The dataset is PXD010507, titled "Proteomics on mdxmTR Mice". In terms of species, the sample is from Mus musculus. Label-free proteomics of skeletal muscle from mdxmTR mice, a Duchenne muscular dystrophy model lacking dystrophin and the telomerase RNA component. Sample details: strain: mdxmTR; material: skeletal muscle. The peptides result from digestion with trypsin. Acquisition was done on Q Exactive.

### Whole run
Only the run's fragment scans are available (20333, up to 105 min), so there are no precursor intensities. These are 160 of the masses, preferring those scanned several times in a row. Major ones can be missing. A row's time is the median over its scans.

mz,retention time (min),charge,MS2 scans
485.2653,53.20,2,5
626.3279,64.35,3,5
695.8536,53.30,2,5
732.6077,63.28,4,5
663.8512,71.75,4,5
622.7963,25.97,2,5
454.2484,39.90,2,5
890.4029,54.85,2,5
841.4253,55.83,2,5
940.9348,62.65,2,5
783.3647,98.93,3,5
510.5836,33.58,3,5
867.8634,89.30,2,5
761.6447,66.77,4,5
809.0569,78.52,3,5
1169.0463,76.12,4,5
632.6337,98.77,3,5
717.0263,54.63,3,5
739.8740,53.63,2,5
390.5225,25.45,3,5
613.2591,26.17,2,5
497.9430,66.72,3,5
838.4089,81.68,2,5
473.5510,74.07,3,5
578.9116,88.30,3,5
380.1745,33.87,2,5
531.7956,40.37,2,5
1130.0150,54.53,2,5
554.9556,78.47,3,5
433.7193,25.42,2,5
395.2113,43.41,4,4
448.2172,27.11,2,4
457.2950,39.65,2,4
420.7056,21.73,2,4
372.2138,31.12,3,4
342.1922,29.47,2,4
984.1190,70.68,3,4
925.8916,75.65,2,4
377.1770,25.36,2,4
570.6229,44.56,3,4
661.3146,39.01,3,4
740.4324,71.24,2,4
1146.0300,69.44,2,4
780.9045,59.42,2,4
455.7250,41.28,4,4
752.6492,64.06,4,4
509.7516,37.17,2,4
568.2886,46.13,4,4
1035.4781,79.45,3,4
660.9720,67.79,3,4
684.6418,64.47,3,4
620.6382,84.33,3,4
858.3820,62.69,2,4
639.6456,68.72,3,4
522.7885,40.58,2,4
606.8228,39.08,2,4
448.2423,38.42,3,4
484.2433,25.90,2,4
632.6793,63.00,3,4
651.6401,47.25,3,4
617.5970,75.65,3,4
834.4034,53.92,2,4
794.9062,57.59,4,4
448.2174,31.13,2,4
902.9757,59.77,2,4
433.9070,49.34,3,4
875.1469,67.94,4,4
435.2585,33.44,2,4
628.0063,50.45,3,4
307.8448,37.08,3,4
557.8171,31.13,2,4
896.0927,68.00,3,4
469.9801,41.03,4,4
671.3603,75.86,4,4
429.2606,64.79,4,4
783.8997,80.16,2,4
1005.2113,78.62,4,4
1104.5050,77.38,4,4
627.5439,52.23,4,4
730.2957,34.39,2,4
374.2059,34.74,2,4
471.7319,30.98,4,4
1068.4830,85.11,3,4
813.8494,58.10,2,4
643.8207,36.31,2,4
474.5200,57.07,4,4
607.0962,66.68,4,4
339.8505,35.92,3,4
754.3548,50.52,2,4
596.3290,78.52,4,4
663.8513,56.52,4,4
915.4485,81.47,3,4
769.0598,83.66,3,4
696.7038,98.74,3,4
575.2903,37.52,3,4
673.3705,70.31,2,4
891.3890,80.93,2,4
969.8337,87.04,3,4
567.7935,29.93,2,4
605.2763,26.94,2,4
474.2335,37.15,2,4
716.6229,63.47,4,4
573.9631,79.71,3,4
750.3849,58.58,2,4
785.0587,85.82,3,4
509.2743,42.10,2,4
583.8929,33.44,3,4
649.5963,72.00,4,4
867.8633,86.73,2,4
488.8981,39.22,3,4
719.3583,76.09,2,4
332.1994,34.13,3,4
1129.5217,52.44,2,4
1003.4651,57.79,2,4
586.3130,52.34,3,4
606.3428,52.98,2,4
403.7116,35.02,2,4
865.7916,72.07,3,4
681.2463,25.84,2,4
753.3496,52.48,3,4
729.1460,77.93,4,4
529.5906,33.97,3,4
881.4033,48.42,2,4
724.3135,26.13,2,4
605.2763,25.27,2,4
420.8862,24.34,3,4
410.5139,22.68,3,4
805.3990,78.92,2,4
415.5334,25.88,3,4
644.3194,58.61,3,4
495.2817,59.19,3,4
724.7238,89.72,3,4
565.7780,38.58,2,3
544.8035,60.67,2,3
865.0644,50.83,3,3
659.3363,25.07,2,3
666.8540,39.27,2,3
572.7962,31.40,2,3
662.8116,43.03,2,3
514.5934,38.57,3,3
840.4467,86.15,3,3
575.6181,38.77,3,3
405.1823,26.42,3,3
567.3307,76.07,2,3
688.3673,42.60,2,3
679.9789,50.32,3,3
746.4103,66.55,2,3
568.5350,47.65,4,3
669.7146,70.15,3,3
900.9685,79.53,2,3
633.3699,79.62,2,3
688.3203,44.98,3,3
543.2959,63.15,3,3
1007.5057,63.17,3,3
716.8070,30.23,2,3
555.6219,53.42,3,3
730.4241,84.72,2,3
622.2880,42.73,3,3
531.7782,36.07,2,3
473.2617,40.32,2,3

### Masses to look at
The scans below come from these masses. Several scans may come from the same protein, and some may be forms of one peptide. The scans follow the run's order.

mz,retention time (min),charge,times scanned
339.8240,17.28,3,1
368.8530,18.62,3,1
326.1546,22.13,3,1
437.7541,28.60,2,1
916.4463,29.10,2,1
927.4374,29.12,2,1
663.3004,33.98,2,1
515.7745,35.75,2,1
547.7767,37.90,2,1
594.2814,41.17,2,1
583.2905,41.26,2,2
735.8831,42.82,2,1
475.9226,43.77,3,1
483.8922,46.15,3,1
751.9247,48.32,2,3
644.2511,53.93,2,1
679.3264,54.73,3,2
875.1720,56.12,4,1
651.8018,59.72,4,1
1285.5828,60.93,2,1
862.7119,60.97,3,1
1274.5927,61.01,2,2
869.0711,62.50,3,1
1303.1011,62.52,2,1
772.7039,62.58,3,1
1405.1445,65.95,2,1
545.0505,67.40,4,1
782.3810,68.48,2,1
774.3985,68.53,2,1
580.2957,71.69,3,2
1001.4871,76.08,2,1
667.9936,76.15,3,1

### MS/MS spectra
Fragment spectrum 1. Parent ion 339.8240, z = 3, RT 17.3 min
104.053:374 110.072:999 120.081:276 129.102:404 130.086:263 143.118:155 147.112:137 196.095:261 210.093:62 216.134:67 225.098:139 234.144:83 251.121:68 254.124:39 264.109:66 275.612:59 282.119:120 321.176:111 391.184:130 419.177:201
Peak annotations:
147.11,y1 +K
234.14,y2 +S
321.18,y3 +S
225.10,b2 +HS
282.12,b3 +G
419.18,b4 +H
210.09,b4^2
275.61,b5^2 +M
129.10,y1-18
130.09,y1-17
216.13,y2-18
264.11,b3-18
254.12,a3
391.18,a4
104.05,imm. M
110.07,imm. H
120.08,imm. F
Possible peptides:
* HSGHMFSSK (confidence 99%)
From: AMP deaminase 1 (Ampd1, Q3V1D3)

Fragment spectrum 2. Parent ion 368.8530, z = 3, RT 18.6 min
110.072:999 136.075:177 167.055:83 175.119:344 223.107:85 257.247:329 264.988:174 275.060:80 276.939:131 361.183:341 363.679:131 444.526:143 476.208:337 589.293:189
Peak annotations:
175.12,y1 +R
361.18,y3 +AD
476.21,y4 +D
589.29,y5 +I
363.68,y6^2 +H
110.07,imm. H
136.08,imm. Y
Possible peptides:
* KSYHIDADR (confidence 99%)
From: AMP deaminase 1 (Ampd1, Q3V1D3)

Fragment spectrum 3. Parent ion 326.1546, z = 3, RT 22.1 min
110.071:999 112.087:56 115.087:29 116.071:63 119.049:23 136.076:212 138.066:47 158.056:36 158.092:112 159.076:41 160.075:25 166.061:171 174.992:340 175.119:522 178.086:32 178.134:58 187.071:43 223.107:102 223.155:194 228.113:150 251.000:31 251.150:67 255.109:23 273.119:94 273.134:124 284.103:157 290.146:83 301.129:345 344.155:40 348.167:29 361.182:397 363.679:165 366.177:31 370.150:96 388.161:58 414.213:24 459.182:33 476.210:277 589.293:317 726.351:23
Relative to scan 2, the neutral mass is about 128.10 Da lighter. Recurring here: that scan's y1, y3, y4, y5 and y6^2.
Peak annotations:
175.12,y1 +R
290.15,y2 +D
361.18,y3 +A
476.21,y4 +D
589.29,y5 +I
726.35,y6 +H
363.68,y6^2
388.16,b3 +SYH
344.16,b6^2 +IDA
158.09,y1-17
273.12,y2-17
459.18,y4-17
370.15,b3-18
223.11,a2
159.08,int(DA-28)
187.07,int(DA)
223.16,int(HI-28)
251.15,int(HI)
273.13,int(YH-28)
301.13,int(YH)
366.18,int(HID)
414.21,int(YHI)
110.07,imm. H
112.09,imm. R-17
136.08,imm. Y
Possible peptides:
* SYHIDADR (confidence 99%)
From: AMP deaminase 1 (Ampd1, Q3V1D3)

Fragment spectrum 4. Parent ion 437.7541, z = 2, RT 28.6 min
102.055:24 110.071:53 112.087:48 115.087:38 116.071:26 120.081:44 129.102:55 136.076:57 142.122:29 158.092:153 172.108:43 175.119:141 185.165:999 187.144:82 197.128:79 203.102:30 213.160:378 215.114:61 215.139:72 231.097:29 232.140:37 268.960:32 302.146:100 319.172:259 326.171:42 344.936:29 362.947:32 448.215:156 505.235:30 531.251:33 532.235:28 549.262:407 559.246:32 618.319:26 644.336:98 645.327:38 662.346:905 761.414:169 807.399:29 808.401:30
Peak annotations:
175.12,y1 +R
232.14,y2 +G
448.22,y4 +DT
549.26,y5 +T
662.35,y6 +I
761.41,y7 +V
213.16,b2 +IV
158.09,y1-17
215.11,y2-17
531.25,y5-18
532.24,y5-17
644.34,y6-18
185.17,a2
187.14,int(IT-28)
197.13,int(IT-18)
215.14,int(IT)
112.09,imm. R-17
Possible peptides:
* IVITDTGR (confidence 85%)
* LVLTASDR (confidence 5%)

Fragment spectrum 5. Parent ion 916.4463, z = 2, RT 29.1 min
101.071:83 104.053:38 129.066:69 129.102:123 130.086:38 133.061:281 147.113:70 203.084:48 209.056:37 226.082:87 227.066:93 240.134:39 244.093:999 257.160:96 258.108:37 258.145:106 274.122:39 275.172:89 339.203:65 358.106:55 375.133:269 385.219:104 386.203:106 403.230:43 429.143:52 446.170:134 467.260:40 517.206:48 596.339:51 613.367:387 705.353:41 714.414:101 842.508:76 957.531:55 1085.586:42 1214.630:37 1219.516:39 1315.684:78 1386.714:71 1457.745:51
Peak annotations:
147.11,y1 +K
275.17,y2 +Q
403.23,y3 +Q
613.37,y5 +PL
714.41,y6 +T
842.51,y7 +K
957.53,y8 +D
1085.59,y9 +Q
1214.63,y10 +E
1315.68,y11 +T
1386.71,y12 +A
1457.75,y13 +A
244.09,b2 +DQ
375.13,b3 +M
446.17,b4 +A
517.21,b5 +A
1219.52,b11
129.10,y1-18
130.09,y1-17
257.16,y2-18
258.15,y2-17
385.22,y3-18
386.20,y3-17
596.34,y5-17
226.08,b2-18
227.07,b2-17
358.11,b3-17
429.14,b4-17
203.08,int(MA)
258.11,int(EQ)
274.12,int(MAA)
339.20,int(PLQ)
467.26,int(PLQQ)
101.07,imm. Q
104.05,imm. M
Possible peptides:
* DQMAATEQDKTPLQQK (confidence 99%)
From: Sarcoplasmic/endoplasmic reticulum calcium ATPase 1 (Atp2a1, Q8R429)

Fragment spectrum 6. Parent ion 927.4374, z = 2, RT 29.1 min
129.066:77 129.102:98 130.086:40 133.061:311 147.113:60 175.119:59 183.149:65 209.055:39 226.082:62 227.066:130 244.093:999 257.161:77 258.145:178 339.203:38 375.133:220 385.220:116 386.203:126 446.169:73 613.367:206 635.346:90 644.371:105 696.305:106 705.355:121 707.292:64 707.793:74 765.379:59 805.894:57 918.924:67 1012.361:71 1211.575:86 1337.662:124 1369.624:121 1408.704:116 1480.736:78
Peak annotations:
147.11,y1 +K
613.37,y5
1337.66,y11
1408.70,y12 +A
805.89,y14^2 +MA
244.09,b2 +DQ
375.13,b3 +M
446.17,b4 +A
1012.36,b9
129.10,y1-18
130.09,y1-17
257.16,y2-18
258.15,y2-17
385.22,y3-18
386.20,y3-17
226.08,b2-18
227.07,b2-17
918.92,prec-17^2
339.20,int(PLQ)
Possible peptides:
* DQMAATEQDKTPLQQK with a sodium ion in place of a proton (+21.982 Da) (unlocalised) (confidence 40%)
From: Sarcoplasmic/endoplasmic reticulum calcium ATPase 1 (Atp2a1, Q8R429), if the peptide is right

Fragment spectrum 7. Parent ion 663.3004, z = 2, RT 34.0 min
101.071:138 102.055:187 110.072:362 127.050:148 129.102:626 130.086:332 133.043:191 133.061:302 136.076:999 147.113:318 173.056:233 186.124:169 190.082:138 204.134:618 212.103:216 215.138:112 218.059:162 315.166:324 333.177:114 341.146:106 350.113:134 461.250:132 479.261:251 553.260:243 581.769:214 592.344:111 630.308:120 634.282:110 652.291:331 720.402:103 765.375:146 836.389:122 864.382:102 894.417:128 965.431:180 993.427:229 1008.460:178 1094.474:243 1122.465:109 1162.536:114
Peak annotations:
147.11,y1 +K
204.13,y2 +G
333.18,y3 +E
630.31,y6 +PAE
894.42,y8 +E[Cation:Na]L
1008.46,y9 +N
553.26,y10^2 +P
1162.54,y11 +G
581.77,y11^2
864.38,b8
993.43,b9 +E
1122.47,b10 +E
129.10,y1-18
130.09,y1-17
186.12,y2-18
315.17,y3-18
836.39,a8
965.43,a9
1094.47,a10
212.10,int(PN)
102.06,imm. E
136.08,imm. Y
Possible peptides:
* YGPNELPAEEGK, carrying a sodium ion in place of a proton (+21.982 Da) at an undetermined site (confidence 90%)
From: Sarcoplasmic/endoplasmic reticulum calcium ATPase 1 (Atp2a1, Q8R429)

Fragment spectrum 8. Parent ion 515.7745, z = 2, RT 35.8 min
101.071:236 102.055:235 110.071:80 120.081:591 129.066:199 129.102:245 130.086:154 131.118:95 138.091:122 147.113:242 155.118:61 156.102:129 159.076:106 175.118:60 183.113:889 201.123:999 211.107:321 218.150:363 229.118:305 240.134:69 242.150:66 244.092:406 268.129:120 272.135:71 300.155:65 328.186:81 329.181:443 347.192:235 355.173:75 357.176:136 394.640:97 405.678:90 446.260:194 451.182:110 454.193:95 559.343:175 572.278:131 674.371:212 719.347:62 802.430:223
Peak annotations:
147.11,y1 +K
218.15,y2 +A
347.19,y3 +E
446.26,y4 +V
559.34,y5 +L
674.37,y6 +D
802.43,y8 +GA
229.12,b2 +EV
357.18,b4 +GA
129.10,y1-18
130.09,y1-17
329.18,y3-18
211.11,b2-18
268.13,b3-18
454.19,b5-18
102.06,a1
201.12,a2
101.07,int(GA-28)
129.07,int(GA)
244.09,int(GAD)
300.16,int(ADL)
328.19,int(DLV)
Possible peptides:
* EVGADLVEAK (confidence 99%)
From: AMP deaminase 1 (Ampd1, Q3V1D3)

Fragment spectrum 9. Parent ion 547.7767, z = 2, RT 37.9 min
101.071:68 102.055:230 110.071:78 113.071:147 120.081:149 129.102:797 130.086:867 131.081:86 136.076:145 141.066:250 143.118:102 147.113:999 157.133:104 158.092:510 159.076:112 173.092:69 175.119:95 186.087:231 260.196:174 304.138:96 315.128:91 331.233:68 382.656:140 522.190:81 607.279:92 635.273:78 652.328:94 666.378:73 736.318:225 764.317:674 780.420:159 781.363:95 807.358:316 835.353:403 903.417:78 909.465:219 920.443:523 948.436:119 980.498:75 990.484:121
Peak annotations: none made
Possible peptides: not identified

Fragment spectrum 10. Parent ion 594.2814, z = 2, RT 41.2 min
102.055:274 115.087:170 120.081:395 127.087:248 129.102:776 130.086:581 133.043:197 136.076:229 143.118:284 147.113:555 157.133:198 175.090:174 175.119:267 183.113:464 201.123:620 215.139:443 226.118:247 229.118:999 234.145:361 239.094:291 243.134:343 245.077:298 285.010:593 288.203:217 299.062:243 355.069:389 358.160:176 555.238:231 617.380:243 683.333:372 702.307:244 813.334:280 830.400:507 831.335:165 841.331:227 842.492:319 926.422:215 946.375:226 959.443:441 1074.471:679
Peak annotations:
147.11,y1 +K
234.15,y2 +S
683.33,y6
830.40,y7 +F
959.44,y8 +E
1074.47,y9 +D
229.12,b2 +LD
358.16,b3 +E
841.33,b7
129.10,y1-18
130.09,y1-17
201.12,a2
813.33,a7
245.08,int(DE)
102.06,imm. E
120.08,imm. F
Possible peptides:
* LDEFGEQLSK plus a sodium ion in place of a proton (+21.982 Da), site not determined (confidence 90%)
From: Sarcoplasmic/endoplasmic reticulum calcium ATPase 1 (Atp2a1, Q8R429) (or a close relative)

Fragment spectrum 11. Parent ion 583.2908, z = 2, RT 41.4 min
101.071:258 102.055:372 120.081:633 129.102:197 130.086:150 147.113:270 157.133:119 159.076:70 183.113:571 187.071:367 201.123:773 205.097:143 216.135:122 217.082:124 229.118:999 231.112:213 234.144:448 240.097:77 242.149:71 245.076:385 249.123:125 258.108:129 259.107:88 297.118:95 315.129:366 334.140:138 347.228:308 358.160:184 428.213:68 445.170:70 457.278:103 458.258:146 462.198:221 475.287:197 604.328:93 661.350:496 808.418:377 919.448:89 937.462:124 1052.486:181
Compared with scan 10, the neutral mass is about 21.98 Da lighter. Recurring here: scan 10's b2, b3, y1 and y2. Shifted by that mass: that scan's y6 to 661.35, y7 to 808.42, y8 to 937.46, y9 to 1052.49.
Peak annotations:
147.11,y1 +K
234.14,y2 +S
347.23,y3 +L
475.29,y4 +Q
604.33,y5 +E
661.35,y6 +G
808.42,y7 +F
937.46,y8 +E
1052.49,y9 +D
229.12,b2 +LD
358.16,b3 +E
129.10,y1-18
130.09,y1-17
216.14,y2-18
457.28,y4-18
458.26,y4-17
919.45,y8-18
201.12,a2
159.08,int(GE-28)
187.07,int(GE)
205.10,int(FG)
217.08,int(DE-28)
240.10,int(EQ-18)
242.15,int(QL)
245.08,int(DE)
258.11,int(EQ)
297.12,int(GEQ-18)
315.13,int(GEQ)
334.14,int(EFG)
428.21,int(GEQL)
462.20,int(FGEQ)
101.07,imm. Q
102.06,imm. E
120.08,imm. F
Possible peptides:
* LDEFGEQLSK (confidence 99%)
From: Sarcoplasmic/endoplasmic reticulum calcium ATPase 1 (Atp2a1, Q8R429) (or a close relative)

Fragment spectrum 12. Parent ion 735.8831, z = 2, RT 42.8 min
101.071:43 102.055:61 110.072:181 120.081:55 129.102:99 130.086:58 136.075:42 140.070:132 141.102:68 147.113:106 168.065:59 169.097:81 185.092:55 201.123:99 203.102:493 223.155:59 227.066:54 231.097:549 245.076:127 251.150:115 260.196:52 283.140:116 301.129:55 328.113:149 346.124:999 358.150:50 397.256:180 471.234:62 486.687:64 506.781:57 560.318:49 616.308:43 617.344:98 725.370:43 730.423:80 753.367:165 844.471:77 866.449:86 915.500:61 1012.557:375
Peak annotations:
147.11,y1 +K
260.20,y2 +L
397.26,y3 +H
560.32,y4 +Y
617.34,y5 +G
730.42,y6 +L
844.47,y7 +N
915.50,y8 +A
1012.56,y9 +P
506.78,y9^2
231.10,b2 +TE
346.12,b3 +D
129.10,y1-18
130.09,y1-17
328.11,b3-18
203.10,a2
141.10,int(PA-28)
169.10,int(PA)
223.16,int(HL-28)
227.07,int(ED-18)
245.08,int(ED)
251.15,int(HL)
283.14,int(PAN)
301.13,int(YH)
358.15,int(GYH)
471.23,int(LGYH)
616.31,int(PANLGY)
102.06,imm. E
110.07,imm. H
136.08,imm. Y
Possible peptides:
* TEDLPANLGYHLK (confidence 99%)
From: AMP deaminase 1 (Ampd1, Q3V1D3)

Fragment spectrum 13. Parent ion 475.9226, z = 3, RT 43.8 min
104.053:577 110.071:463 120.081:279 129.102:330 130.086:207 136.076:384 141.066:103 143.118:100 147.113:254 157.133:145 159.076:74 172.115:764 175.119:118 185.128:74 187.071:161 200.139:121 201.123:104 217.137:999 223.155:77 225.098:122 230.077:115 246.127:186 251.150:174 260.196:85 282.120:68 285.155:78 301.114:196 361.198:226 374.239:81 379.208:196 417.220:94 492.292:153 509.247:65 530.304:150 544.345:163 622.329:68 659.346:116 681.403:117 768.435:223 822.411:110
Peak annotations:
147.11,y1 +K
260.20,y2 +L
374.24,y3 +N
544.35,y5 +GL
681.40,y6 +H
768.44,y7 +S
129.10,y1-18
130.09,y1-17
217.14,a2
282.12,int(SHG)
285.16,int(GLN)
301.11,int(ADN)
104.05,imm. M
110.07,imm. H
Possible peptides:
* MIADNISHGLNLK (confidence 99%)
From: AMP deaminase 1 (Ampd1, Q3V1D3)

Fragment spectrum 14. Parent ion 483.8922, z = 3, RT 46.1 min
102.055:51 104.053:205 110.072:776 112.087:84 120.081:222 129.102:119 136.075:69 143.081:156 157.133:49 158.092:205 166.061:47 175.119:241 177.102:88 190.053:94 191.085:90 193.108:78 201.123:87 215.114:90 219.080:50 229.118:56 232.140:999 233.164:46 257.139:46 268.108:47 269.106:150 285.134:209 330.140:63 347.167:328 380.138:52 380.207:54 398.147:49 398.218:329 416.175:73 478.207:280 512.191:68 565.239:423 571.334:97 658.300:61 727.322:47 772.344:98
Peak annotations:
175.12,y1 +R
232.14,y2 +G
347.17,y3 +D
478.21,y4 +M
565.24,y5 +S
398.22,b3 +IFH
658.30,b5 +ME
772.34,b6 +N
158.09,y1-17
215.11,y2-17
330.14,y3-17
380.21,b3-18
233.16,a2
191.09,int(SM-28)
201.12,int(LS)
219.08,int(SM)
257.14,int(FH-28)
269.11,int(HM)
285.13,int(FH)
380.14,int(HME-18)
398.15,int(HME)
416.18,int(FHM)
512.19,int(HMEN)
102.06,imm. E
104.05,imm. M
110.07,imm. H
112.09,imm. R-17
120.08,imm. F
Possible peptides:
* IFHMENLSMDGR (confidence 99%)
From: AMP deaminase 1 (Ampd1, Q3V1D3)

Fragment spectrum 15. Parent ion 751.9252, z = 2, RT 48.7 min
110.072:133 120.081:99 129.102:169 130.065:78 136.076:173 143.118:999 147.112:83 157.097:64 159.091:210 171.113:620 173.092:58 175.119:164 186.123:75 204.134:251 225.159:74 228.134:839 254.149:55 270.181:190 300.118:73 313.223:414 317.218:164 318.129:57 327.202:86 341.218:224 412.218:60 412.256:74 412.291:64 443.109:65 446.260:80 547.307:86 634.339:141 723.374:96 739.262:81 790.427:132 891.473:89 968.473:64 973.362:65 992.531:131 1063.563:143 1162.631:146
Peak annotations:
147.11,y1 +K
204.13,y2 +G
317.22,y3 +I
446.26,y4 +E
547.31,y5 +T
634.34,y6 +S
790.43,y8 +GV
891.47,y9 +T
992.53,y10 +T
1063.56,y11 +A
1162.63,y12 +V
171.11,b2 +AV
228.13,b3 +G
341.22,b4 +I
129.10,y1-18
186.12,y2-18
143.12,a2
313.22,a4
157.10,int(VG)
173.09,int(AT)
270.18,int(VGI)
300.12,int(STE-18)
318.13,int(STE)
Possible peptides:
* AVGIVATTGVSTEIGK (confidence 99%)
From: Sarcoplasmic/endoplasmic reticulum calcium ATPase 1 (Atp2a1, Q8R429)

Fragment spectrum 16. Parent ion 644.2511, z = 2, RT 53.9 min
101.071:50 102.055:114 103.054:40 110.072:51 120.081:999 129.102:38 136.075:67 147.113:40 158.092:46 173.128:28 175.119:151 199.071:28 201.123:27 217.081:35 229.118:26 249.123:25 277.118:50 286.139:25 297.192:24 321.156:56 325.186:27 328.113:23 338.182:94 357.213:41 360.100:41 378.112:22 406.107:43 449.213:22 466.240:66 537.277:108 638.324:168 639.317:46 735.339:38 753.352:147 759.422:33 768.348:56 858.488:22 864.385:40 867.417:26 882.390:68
Peak annotations: none made
Possible peptides: not identified

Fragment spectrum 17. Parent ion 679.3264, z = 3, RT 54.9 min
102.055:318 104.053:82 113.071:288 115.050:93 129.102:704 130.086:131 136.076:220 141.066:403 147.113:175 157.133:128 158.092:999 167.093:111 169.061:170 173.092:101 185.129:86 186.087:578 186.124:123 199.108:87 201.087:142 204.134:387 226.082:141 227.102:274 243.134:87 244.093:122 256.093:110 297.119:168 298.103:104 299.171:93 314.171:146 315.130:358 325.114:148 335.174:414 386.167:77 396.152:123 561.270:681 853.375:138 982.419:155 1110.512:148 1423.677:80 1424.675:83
Peak annotations:
147.11,y1 +K
204.13,y2 +G
335.17,y3 +M
561.27,y5 +PE
853.38,y7 +YE
982.42,y8 +E
1110.51,y9 +K
1423.68,y12 +EAL
186.09,b2 +NA
315.13,b3 +E
129.10,y1-18
130.09,y1-17
186.12,y2-18
169.06,b2-17
297.12,b3-18
298.10,b3-17
158.09,a2
157.13,int(AI-28)
173.09,int(AE-28)
185.13,int(AI)
199.11,int(EP-28)
201.09,int(AE)
226.08,int(EN-18)
227.10,int(EP)
243.13,int(IE)
244.09,int(EN)
299.17,int(NAI)
314.17,int(AIE)
386.17,int(AENA)
102.06,imm. E
104.05,imm. M
136.08,imm. Y
1424.68,y12 M+1
Possible peptides:
* NAENAIEALKEYEPEMGK (confidence 98%)
From: Sarcoplasmic/endoplasmic reticulum calcium ATPase 1 (Atp2a1, Q8R429) (or a close relative)

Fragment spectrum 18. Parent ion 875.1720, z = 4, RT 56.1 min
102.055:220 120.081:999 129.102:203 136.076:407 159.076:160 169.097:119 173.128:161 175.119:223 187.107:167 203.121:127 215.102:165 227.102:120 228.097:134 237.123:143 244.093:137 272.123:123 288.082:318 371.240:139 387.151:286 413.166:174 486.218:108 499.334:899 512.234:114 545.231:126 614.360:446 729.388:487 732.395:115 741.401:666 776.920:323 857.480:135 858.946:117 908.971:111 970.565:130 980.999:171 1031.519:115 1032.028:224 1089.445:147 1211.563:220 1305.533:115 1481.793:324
Peak annotations:
175.12,y1 +R
371.24,y3 +PV
499.33,y4 +K
614.36,y5 +D
729.39,y6 +N[Deamidated]
857.48,y7 +K
970.57,y8 +L
1481.79,y13
741.40,y13^2
776.92,y14^2 +A
908.97,y16^2 +TY
981.00,y18^2 +GS
1031.52,y19^2 +T
215.10,b2 +VD
272.12,b3 +G
387.15,b4 +D
486.22,b5 +V
1089.45,b10
732.40,y13-18^2
1305.53,b12-18
187.11,a2
159.08,int(TG)
169.10,int(AP)
227.10,int(PE)
244.09,int(NE)
288.08,int(DGD)
413.17,int(PEGE)
512.23,int(PEGEV)
102.06,imm. E
120.08,imm. F
136.08,imm. Y
1032.03,y19^2 M+1
Possible peptides:
* VDGDVC[Carbamidomethyl]SLNEFSITGSTYAPEGEVLKN[Deamidated]DKPVR (confidence 98%)
From: Sarcoplasmic/endoplasmic reticulum calcium ATPase 1 (Atp2a1, Q8R429)

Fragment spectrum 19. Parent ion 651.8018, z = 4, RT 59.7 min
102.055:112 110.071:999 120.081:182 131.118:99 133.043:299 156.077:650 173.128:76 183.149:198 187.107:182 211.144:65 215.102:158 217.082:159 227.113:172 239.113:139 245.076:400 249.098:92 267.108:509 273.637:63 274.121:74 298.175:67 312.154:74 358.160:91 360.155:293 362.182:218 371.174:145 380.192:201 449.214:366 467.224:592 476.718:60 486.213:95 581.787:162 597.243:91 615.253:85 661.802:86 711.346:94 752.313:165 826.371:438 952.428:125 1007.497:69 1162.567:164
Peak annotations:
156.08,y1 +H
227.11,y2 +A
486.21,y4 +MQ
615.25,y5 +E
752.31,y6 +H
952.43,y8 +SL
476.72,y8^2
1162.57,y10 +PI
581.79,y10^2
661.80,y11^2 +C[Carbamidomethyl]
267.11,b2 +HE
380.19,b3 +I
467.22,b4 +S
711.35,b6 +PF
826.37,b7 +D
597.24,y5-18
249.10,b2-18
362.18,b3-18
449.21,b4-18
273.64,b5-18^2
239.11,a2
183.15,int(PI-28)
187.11,int(DV-28)
211.14,int(PI)
215.10,int(DV)
217.08,int(DE-28)
245.08,int(DE)
274.12,int(IC[Carbamidomethyl])
298.18,int(ISP)
358.16,int(DEI)
360.16,int(PFD)
371.17,int(IC[Carbamidomethyl]P)
102.06,imm. E
110.07,imm. H
120.08,imm. F
133.04,imm. C(cam)
Possible peptides:
* HEISPFDVDEIC[Carbamidomethyl]PISLHEMQAH (confidence 99%)
From: AMP deaminase 1 (Ampd1, Q3V1D3)

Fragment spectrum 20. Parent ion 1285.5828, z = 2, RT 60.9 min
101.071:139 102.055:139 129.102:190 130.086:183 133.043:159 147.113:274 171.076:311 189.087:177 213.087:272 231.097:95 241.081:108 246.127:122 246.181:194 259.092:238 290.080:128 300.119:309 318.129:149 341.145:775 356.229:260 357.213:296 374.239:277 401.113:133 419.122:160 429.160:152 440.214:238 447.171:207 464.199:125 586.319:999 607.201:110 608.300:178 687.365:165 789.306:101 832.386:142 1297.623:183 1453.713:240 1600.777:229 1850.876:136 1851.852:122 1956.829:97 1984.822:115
Peak annotations:
147.11,y1 +K
246.18,y2 +V
374.24,y3 +Q
586.32,y5 +PD
687.37,y6 +T
1297.62,y12
1453.71,y14 +GV
1600.78,y15 +F
1850.88,y17 +SY
189.09,b2 +ST
318.13,b3 +E
447.17,b4 +E
607.20,b5 +C[Carbamidomethyl]
129.10,y1-18
130.09,y1-17
356.23,y3-18
357.21,y3-17
171.08,b2-18
300.12,b3-18
429.16,b4-18
789.31,b7-18
213.09,int(PD)
231.10,int(TE)
241.08,int(EE-18)
259.09,int(EE)
290.08,int(EC[Carbamidomethyl])
341.15,int(PDQ)
401.11,int(EEC[Carbamidomethyl]-18)
419.12,int(EEC[Carbamidomethyl])
440.21,int(PDQV)
101.07,imm. Q
102.06,imm. E
133.04,imm. C(cam)
Possible peptides:
* STEEC[Carbamidomethyl]LSYFGVSETTGLTPDQVK with a sodium ion in place of a proton (+21.982 Da); the site is not settled (confidence 90%)
From: Sarcoplasmic/endoplasmic reticulum calcium ATPase 1 (Atp2a1, Q8R429)

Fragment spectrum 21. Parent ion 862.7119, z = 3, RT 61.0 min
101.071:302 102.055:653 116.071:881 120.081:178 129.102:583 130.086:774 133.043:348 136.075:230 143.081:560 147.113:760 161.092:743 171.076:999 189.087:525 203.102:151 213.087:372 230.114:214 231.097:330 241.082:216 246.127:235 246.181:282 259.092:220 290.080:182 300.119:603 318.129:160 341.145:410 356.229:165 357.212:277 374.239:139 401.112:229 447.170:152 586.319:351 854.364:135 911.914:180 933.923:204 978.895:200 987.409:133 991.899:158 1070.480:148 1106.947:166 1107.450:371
Peak annotations:
147.11,y1 +K
246.18,y2 +V
374.24,y3 +Q
586.32,y5 +PD
933.92,y17^2
1070.48,y19^2 +C[Carbamidomethyl]L
189.09,b2 +ST
318.13,b3 +E
447.17,b4 +E
129.10,y1-18
130.09,y1-17
356.23,y3-18
357.21,y3-17
171.08,b2-18
300.12,b3-18
161.09,a2
203.10,int(TT)
213.09,int(PD)
231.10,int(TE)
241.08,int(EE-18)
259.09,int(EE)
290.08,int(EC[Carbamidomethyl])
341.15,int(PDQ)
101.07,imm. Q
102.06,imm. E
120.08,imm. F
133.04,imm. C(cam)
136.08,imm. Y
Possible peptides:
* STEEC[Carbamidomethyl]LSYFGVSETTGLTPDQVK, carrying a calcium ion in place of two protons (+37.947 Da) at an undetermined site (confidence 40%)
From: Sarcoplasmic/endoplasmic reticulum calcium ATPase 1 (Atp2a1, Q8R429), if the peptide is right

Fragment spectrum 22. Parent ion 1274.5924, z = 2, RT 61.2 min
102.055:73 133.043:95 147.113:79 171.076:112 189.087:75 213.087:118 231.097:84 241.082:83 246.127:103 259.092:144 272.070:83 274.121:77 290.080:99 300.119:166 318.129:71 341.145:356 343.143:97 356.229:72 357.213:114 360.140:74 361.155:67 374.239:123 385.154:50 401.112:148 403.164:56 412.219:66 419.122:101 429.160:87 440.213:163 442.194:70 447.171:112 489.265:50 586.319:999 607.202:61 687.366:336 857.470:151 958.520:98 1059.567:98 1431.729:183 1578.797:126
Against scan 20, this peptide measures about 21.98 Da lighter. Shared peaks include scan 20's b2, b3, b4, b5, y1, y3, y5 and y6. Shifted by that mass: scan 20's y14 to 1431.73, y15 to 1578.80.
Peak annotations:
147.11,y1 +K
374.24,y3 +QV
489.27,y4 +D
586.32,y5 +P
687.37,y6 +T
857.47,y8 +GL
958.52,y9 +T
1059.57,y10 +T
1431.73,y14
1578.80,y15 +F
189.09,b2 +ST
318.13,b3 +E
447.17,b4 +E
607.20,b5 +C[Carbamidomethyl]
356.23,y3-18
357.21,y3-17
171.08,b2-18
300.12,b3-18
429.16,b4-18
213.09,int(PD)
231.10,int(TE)
241.08,int(EE-18)
246.13,int(C[Carbamidomethyl]L-28)
259.09,int(EE)
272.07,int(EC[Carbamidomethyl]-18)
274.12,int(C[Carbamidomethyl]L)
290.08,int(EC[Carbamidomethyl])
341.15,int(PDQ)
343.14,int(C[Carbamidomethyl]LS-18)
360.14,int(TEE)
361.16,int(C[Carbamidomethyl]LS)
385.15,int(EC[Carbamidomethyl]L-18)
401.11,int(EEC[Carbamidomethyl]-18)
403.16,int(EC[Carbamidomethyl]L)
419.12,int(EEC[Carbamidomethyl])
440.21,int(PDQV)
442.19,int(TPDQ)
102.06,imm. E
133.04,imm. C(cam)
Possible peptides:
* STEEC[Carbamidomethyl]LSYFGVSETTGLTPDQVK (confidence 99%)
From: Sarcoplasmic/endoplasmic reticulum calcium ATPase 1 (Atp2a1, Q8R429)

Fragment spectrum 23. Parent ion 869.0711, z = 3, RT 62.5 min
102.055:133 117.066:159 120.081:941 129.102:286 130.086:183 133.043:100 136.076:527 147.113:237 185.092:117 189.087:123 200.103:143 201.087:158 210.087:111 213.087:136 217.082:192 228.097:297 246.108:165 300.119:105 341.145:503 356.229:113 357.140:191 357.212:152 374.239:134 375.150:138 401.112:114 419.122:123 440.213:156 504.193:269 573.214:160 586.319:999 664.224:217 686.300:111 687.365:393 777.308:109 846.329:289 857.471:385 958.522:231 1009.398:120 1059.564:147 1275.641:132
Compared with scan 22, this peptide measures about 57.02 Da heavier. The peaks in common include scan 22's y1, y3, y5, y6, y8, y9 and y10. Moved by the same mass: scan 22's b2 to 246.11, b3 to 375.15, b4 to 504.19, b5 to 664.22.
Peak annotations:
147.11,y1 +K
374.24,y3 +QV
586.32,y5 +PD
687.37,y6 +T
857.47,y8 +GL
958.52,y9 +T
1059.56,y10 +T
1275.64,y12 +SE
246.11,b2 +[Carbamidomethyl]-ST
375.15,b3 +E
504.19,b4 +E
664.22,b5 +C[Carbamidomethyl]
777.31,b6 +L
129.10,y1-18
130.09,y1-17
356.23,y3-18
357.21,y3-17
228.10,b2-18
357.14,b3-18
846.33,b7-18
1009.40,b8-18
117.07,a1
185.09,int(PD-28)
189.09,int(SE-28)
213.09,int(PD)
217.08,int(SE)
341.15,int(PDQ)
401.11,int(EEC[Carbamidomethyl]-18)
419.12,int(EEC[Carbamidomethyl])
440.21,int(PDQV)
102.06,imm. E
120.08,imm. F
133.04,imm. C(cam)
136.08,imm. Y
Possible peptides:
* [Carbamidomethyl]-STEEC[Carbamidomethyl]LSYFGVSETTGLTPDQVK (confidence 70%)
From: Sarcoplasmic/endoplasmic reticulum calcium ATPase 1 (Atp2a1, Q8R429), if the peptide is right

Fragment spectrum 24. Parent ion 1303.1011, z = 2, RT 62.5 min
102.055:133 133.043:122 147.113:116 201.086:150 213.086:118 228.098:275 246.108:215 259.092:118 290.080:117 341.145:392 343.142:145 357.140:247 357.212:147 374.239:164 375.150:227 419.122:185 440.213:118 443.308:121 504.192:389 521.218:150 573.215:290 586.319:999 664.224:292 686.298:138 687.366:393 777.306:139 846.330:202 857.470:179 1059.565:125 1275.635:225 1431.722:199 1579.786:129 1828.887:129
Relative to scan 22, this peptide measures about 57.02 Da heavier. Shared peaks include that scan's y1, y3, y5, y6, y8, y10 and y14. Moved by the same mass: that scan's b2 to 246.11, b3 to 375.15, b4 to 504.19, b5 to 664.22.
Peak annotations:
147.11,y1 +K
374.24,y3 +QV
586.32,y5 +PD
687.37,y6 +T
857.47,y8 +GL
1059.57,y10 +TT
1275.64,y12 +SE
1431.72,y14 +GV
1828.89,y17 +SYF
246.11,b2 +[Carbamidomethyl]-ST
375.15,b3 +E
504.19,b4 +E
664.22,b5 +C[Carbamidomethyl]
777.31,b6 +L
357.21,y3-17
228.10,b2-18
357.14,b3-18
846.33,b7-18
213.09,int(PD)
259.09,int(EE)
290.08,int(EC[Carbamidomethyl])
341.15,int(PDQ)
419.12,int(EEC[Carbamidomethyl])
440.21,int(PDQV)
102.06,imm. E
133.04,imm. C(cam)
Possible peptides:
* [Carbamidomethyl]-STEEC[Carbamidomethyl]LSYFGVSETTGLTPDQVK (confidence 75%)
From: Sarcoplasmic/endoplasmic reticulum calcium ATPase 1 (Atp2a1, Q8R429), if the peptide is right

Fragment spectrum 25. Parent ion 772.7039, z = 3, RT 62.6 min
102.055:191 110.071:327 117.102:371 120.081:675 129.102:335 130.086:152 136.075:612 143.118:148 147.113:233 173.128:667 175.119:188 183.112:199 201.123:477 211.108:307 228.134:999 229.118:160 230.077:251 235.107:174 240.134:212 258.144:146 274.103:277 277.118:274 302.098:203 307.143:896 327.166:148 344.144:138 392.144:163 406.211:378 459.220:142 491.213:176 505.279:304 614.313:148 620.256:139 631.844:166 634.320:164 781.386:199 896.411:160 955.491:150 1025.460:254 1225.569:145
Peak annotations:
147.11,y1 +K
307.14,y2 +C[Carbamidomethyl]
406.21,y3 +V
505.28,y4 +V
634.32,y5 +E
781.39,y6 +F
896.41,y7 +D
1025.46,y8 +E
1225.57,y10 +TV
228.13,b2 +VQ
614.31,b6
129.10,y1-18
130.09,y1-17
211.11,b2-17
173.13,int(VT-28)
183.11,int(VT-18)
201.12,int(VT)
229.12,int(VE)
235.11,int(YA)
240.13,int(GVT-18)
258.14,int(GVT)
274.10,int(TGD)
277.12,int(FE)
344.14,int(VED)
392.14,int(EDF)
491.21,int(VEDF)
102.06,imm. E
120.08,imm. F
136.08,imm. Y
Possible peptides:
* VQITGDYASGVTVEDFEVVC[Carbamidomethyl]K (confidence 99%)
From: AMP deaminase 1 (Ampd1, Q3V1D3)

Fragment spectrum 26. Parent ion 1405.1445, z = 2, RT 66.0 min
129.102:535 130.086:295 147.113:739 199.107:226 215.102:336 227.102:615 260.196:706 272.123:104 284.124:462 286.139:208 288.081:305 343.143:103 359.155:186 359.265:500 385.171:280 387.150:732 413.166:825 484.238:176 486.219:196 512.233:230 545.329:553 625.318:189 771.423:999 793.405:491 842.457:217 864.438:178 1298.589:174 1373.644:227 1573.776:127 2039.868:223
Peak annotations:
147.11,y1 +K
260.20,y2 +L
359.27,y3 +V
545.33,y5 +GE
793.41,y7 +PE[Cation:Na]
864.44,y8 +A
1373.64,y13
1573.78,y15 +SI
215.10,b2 +VD
272.12,b3 +G
387.15,b4 +D
486.22,b5 +V
129.10,y1-18
130.09,y1-17
359.16,a4
286.14,int(GEV)
288.08,int(DGD)
Possible peptides:
* VDGDVC[Carbamidomethyl]SLNEFSITGSTYAPEGEVLK and a sodium ion in place of a proton (+21.982 Da), position not fixed by the fragments (confidence 40%)
From: Sarcoplasmic/endoplasmic reticulum calcium ATPase 1 (Atp2a1, Q8R429), if the peptide is right

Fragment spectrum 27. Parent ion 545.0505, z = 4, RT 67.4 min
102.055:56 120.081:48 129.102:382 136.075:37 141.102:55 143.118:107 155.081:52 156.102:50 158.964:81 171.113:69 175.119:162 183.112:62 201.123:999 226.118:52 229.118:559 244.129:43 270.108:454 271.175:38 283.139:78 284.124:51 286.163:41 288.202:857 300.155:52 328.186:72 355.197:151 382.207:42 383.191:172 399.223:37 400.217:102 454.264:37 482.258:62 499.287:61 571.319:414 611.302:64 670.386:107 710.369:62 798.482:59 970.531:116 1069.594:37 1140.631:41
Peak annotations:
175.12,y1 +R
288.20,y2 +I
571.32,y5 +PAD
286.16,y5^2
670.39,y6 +V
798.48,y7 +K
970.53,y9 +GD
1069.59,y10 +V
1140.63,y11 +A
229.12,b2 +DI
328.19,b3 +V
482.26,b5 +PG
710.37,b7 +DI
271.18,y2-17
201.12,a2
454.26,a5
143.12,int(VA-28)
155.08,int(PG)
171.11,int(VA)
244.13,int(DK)
270.11,int(PGD)
284.12,int(PAD)
300.16,int(EVA)
383.19,int(PGDI)
399.22,int(VEVA)
400.22,int(VGDK)
611.30,int(PGDIVE)
102.06,imm. E
Possible peptides:
* DIVPGDIVEVAVGDKVPADIR (confidence 50%)
* DIVPGDIVEVAVGDKVPADLR (confidence 50%)
From: Sarcoplasmic/endoplasmic reticulum calcium ATPase 1 (Atp2a1, Q8R429) (or a close relative)

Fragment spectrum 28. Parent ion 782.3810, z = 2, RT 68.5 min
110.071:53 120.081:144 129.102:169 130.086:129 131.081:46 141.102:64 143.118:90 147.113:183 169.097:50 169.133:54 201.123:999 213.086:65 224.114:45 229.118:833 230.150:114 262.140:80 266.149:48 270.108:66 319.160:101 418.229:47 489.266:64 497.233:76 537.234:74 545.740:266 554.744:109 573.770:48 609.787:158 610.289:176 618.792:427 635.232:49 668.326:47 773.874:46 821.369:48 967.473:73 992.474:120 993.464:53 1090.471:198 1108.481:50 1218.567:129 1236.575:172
Peak annotations:
147.11,y1 +K
262.14,y2 +D
319.16,y3 +G
418.23,y4 +V
489.27,y5 +A
967.47,y9
1236.58,y12 +PGD
618.79,y12^2
668.33,y13^2 +V
229.12,b2 +DI
129.10,y1-18
130.09,y1-17
1218.57,y12-18
609.79,y12-18^2
201.12,a2
773.87,prec-17^2
270.11,int(PGD)
610.29,y12-18^2 M+1
Possible peptides:
* DIVPGDIVEVAVGDK and a calcium ion in place of two protons (+37.947 Da), position not fixed by the fragments (confidence 90%)
From: Sarcoplasmic/endoplasmic reticulum calcium ATPase 1 (Atp2a1, Q8R429) (or a close relative)

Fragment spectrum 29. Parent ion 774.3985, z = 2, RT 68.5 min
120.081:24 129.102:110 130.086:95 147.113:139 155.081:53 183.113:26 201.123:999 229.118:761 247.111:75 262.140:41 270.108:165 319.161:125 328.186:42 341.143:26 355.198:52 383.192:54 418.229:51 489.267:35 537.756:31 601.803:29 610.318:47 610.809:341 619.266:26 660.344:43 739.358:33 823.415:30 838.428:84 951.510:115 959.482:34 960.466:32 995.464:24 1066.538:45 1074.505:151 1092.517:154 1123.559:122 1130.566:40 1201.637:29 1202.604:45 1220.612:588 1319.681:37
Compared with scan 28, this peptide measures about 15.96 Da lighter. Recurring here: that scan's b2, y1, y2, y3, y4 and y5. Shifted by that mass, divided by the ion's charge: that scan's y9 to 951.51, y12 to 1220.61, y12^2 to 610.81, y13^2 to 660.34.
Peak annotations:
147.11,y1 +K
262.14,y2 +D
319.16,y3 +G
418.23,y4 +V
489.27,y5 +A
739.36,y7 +E[Cation:Na]V
838.43,y8 +V
951.51,y9 +I
1066.54,y10 +D
1123.56,y11 +G
1220.61,y12 +P
610.81,y12^2
1319.68,y13 +V
660.34,y13^2
229.12,b2 +DI
328.19,b3 +V
960.47,b9
1130.57,b11 +VA
129.10,y1-18
130.09,y1-17
1202.60,y12-18
601.80,y12-18^2
201.12,a2
155.08,int(PG)
270.11,int(PGD)
383.19,int(PGDI)
Possible peptides:
* DIVPGDIVEVAVGDK with a sodium ion in place of a proton (+21.982 Da); the site is not settled (confidence 90%)
From: Sarcoplasmic/endoplasmic reticulum calcium ATPase 1 (Atp2a1, Q8R429) (or a close relative)

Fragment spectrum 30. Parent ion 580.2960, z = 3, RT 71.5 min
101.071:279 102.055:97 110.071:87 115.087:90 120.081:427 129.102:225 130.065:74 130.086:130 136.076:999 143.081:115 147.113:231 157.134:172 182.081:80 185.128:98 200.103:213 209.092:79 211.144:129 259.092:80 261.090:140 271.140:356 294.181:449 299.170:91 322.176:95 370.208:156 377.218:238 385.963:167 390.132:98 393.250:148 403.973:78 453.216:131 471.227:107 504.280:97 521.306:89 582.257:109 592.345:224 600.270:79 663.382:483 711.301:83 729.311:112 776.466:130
Peak annotations:
147.11,y1 +K
294.18,y2 +F
393.25,y3 +V
521.31,y4 +Q
592.35,y5 +A
663.38,y6 +A
776.47,y7 +I
471.23,b4
600.27,b5 +E
729.31,b6 +E
129.10,y1-18
130.09,y1-17
504.28,y4-17
209.09,b2-18
322.18,b3-18
453.22,b4-18
582.26,b5-18
711.30,b6-18
102.06,a1
115.09,int(AA-28)
143.08,int(AA)
157.13,int(AI-28)
185.13,int(AI)
200.10,int(AQ)
211.14,int(PL)
259.09,int(EE)
261.09,int(ME)
271.14,int(AAQ)
299.17,int(AQV)
370.21,int(AAQV)
390.13,int(MEE)
101.07,imm. Q
120.08,imm. F
136.08,imm. Y
Possible peptides:
* EPLMEEYAIAAQVFK (confidence 99%)
From: AMP deaminase 1 (Ampd1, Q3V1D3)

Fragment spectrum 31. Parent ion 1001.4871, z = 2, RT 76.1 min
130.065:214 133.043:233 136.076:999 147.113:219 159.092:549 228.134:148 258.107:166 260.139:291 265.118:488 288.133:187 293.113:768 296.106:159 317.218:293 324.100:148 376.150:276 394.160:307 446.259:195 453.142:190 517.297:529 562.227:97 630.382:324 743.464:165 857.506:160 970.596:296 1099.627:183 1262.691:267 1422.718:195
Peak annotations:
147.11,y1 +K
317.22,y3 +GL
446.26,y4 +E
517.30,y5 +A
630.38,y6 +I
743.46,y7 +L
857.51,y8 +N
970.60,y9 +L
1099.63,y10 +E
1262.69,y11 +Y
1422.72,y12 +C[Carbamidomethyl]
293.11,b2 +YE
394.16,b3 +T
376.15,b3-18
562.23,b4-18
265.12,a2
228.13,int(LN)
258.11,int(AEG)
260.14,int(TW-28)
288.13,int(TW)
296.11,int(C[Carbamidomethyl]Y-28)
324.10,int(C[Carbamidomethyl]Y)
453.14,int(C[Carbamidomethyl]YE)
133.04,imm. C(cam)
136.08,imm. Y
159.09,imm. W
Possible peptides:
* YETWC[Carbamidomethyl]YELNLIAEGLK (confidence 99%)
From: AMP deaminase 1 (Ampd1, Q3V1D3)

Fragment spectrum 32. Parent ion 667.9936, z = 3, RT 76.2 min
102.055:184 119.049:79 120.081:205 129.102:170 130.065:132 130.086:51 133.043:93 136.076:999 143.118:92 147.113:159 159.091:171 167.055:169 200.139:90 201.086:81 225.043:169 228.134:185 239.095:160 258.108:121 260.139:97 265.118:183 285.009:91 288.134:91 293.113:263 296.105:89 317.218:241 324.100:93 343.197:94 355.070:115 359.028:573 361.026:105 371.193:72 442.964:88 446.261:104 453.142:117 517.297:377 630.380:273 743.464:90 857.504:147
The same neutral mass as scan 31, at another charge and at about the same time. The peaks in common include that scan's b2, y1, y3, y4, y5, y6, y7 and y8.
Peak annotations:
147.11,y1 +K
317.22,y3 +GL
446.26,y4 +E
517.30,y5 +A
630.38,y6 +I
743.46,y7 +L
857.50,y8 +N
293.11,b2 +YE
129.10,y1-18
130.09,y1-17
265.12,a2
200.14,int(LN-28)
201.09,int(AE)
228.13,int(LN)
258.11,int(AEG)
260.14,int(TW-28)
288.13,int(TW)
296.11,int(C[Carbamidomethyl]Y-28)
324.10,int(C[Carbamidomethyl]Y)
371.19,int(IAEG)
453.14,int(C[Carbamidomethyl]YE)
102.06,imm. E
133.04,imm. C(cam)
136.08,imm. Y
159.09,imm. W
Possible peptides:
* YETWC[Carbamidomethyl]YELNLIAEGLK (confidence 99%)
From: AMP deaminase 1 (Ampd1, Q3V1D3)

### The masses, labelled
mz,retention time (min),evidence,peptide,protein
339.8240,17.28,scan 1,HSGHMFSSK,Ampd1
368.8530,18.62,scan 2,KSYHIDADR,Ampd1
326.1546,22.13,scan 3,SYHIDADR,Ampd1
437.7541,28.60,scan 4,IVITDTGR,-
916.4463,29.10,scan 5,DQMAATEQDKTPLQQK,Atp2a1
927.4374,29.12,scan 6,"DQMAATEQDKTPLQQK plus a sodium ion in place of a proton (+21.982 Da), site not determined (only a guess)","Atp2a1, if the peptide is right"
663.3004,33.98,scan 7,YGPNELPAEEGK with a sodium ion in place of a proton (+21.982 Da) (unlocalised),Atp2a1
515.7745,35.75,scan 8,EVGADLVEAK,Ampd1
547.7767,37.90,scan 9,unknown,-
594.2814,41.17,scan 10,"LDEFGEQLSK, carrying a sodium ion in place of a proton (+21.982 Da) at an undetermined site",Atp2a1 (or a close relative)
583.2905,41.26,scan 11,LDEFGEQLSK,Atp2a1 (or a close relative)
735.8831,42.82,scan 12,TEDLPANLGYHLK,Ampd1
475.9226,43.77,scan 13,MIADNISHGLNLK,Ampd1
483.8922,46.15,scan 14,IFHMENLSMDGR,Ampd1
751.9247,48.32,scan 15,AVGIVATTGVSTEIGK,Atp2a1
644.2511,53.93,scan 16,unknown,-
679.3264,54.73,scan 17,NAENAIEALKEYEPEMGK,Atp2a1 (or a close relative)
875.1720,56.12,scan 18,VDGDVC[Carbamidomethyl]SLNEFSITGSTYAPEGEVLKN[Deamidated]DKPVR,Atp2a1
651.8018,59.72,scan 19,HEISPFDVDEIC[Carbamidomethyl]PISLHEMQAH,Ampd1
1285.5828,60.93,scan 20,"STEEC[Carbamidomethyl]LSYFGVSETTGLTPDQVK, carrying a sodium ion in place of a proton (+21.982 Da) at an undetermined site",Atp2a1
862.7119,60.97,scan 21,"STEEC[Carbamidomethyl]LSYFGVSETTGLTPDQVK and a calcium ion in place of two protons (+37.947 Da), position not fixed by the fragments (only a guess)","Atp2a1, if the peptide is right"
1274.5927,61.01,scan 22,STEEC[Carbamidomethyl]LSYFGVSETTGLTPDQVK,Atp2a1
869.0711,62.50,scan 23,[Carbamidomethyl]-STEEC[Carbamidomethyl]LSYFGVSETTGLTPDQVK (uncertain),"Atp2a1, if the peptide is right"
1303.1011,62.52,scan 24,[Carbamidomethyl]-STEEC[Carbamidomethyl]LSYFGVSETTGLTPDQVK (uncertain),"Atp2a1, if the peptide is right"
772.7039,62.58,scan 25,VQITGDYASGVTVEDFEVVC[Carbamidomethyl]K,Ampd1
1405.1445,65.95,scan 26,VDGDVC[Carbamidomethyl]SLNEFSITGSTYAPEGEVLK with a sodium ion in place of a proton (+21.982 Da) (unlocalised) (only a guess),"Atp2a1, if the peptide is right"
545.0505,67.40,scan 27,DIVPGDIVEVAVGDKVPADIR (I or L uncertain),Atp2a1 (or a close relative)
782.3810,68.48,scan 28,"DIVPGDIVEVAVGDK, carrying a calcium ion in place of two protons (+37.947 Da) at an undetermined site",Atp2a1 (or a close relative)
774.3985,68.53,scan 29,"DIVPGDIVEVAVGDK, carrying a sodium ion in place of a proton (+21.982 Da) at an undetermined site",Atp2a1 (or a close relative)
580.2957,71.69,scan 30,EPLMEEYAIAAQVFK,Ampd1
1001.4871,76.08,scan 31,YETWC[Carbamidomethyl]YELNLIAEGLK,Ampd1
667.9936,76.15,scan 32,YETWC[Carbamidomethyl]YELNLIAEGLK,Ampd1

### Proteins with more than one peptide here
- Scans 1, 2, 3, 8, 12, 13, 14, 19, 25, 30, 31 and 32: 11 peptides of AMP deaminase 1 (Ampd1, Q3V1D3). These scans cover residues 36-69, 116-136, 195-207, 319-327, 407-416, 516-524, 585-597, 657-671 and 727-742 of its 745 residues.
- Scans 5, 7, 10, 11, 15, 17, 18, 20, 22, 27, 28 and 29: 9 peptides of Sarcoplasmic/endoplasmic reticulum calcium ATPase 1 (Atp2a1, Q8R429). These scans cover residues 8-30, 36-47, 111-128, 144-164, 219-234, 237-262 and 372-403 of its 994 residues. 4 of the peptides could also come from a close relative. Scans 6, 21, 23, 24 and 26 may belong here too.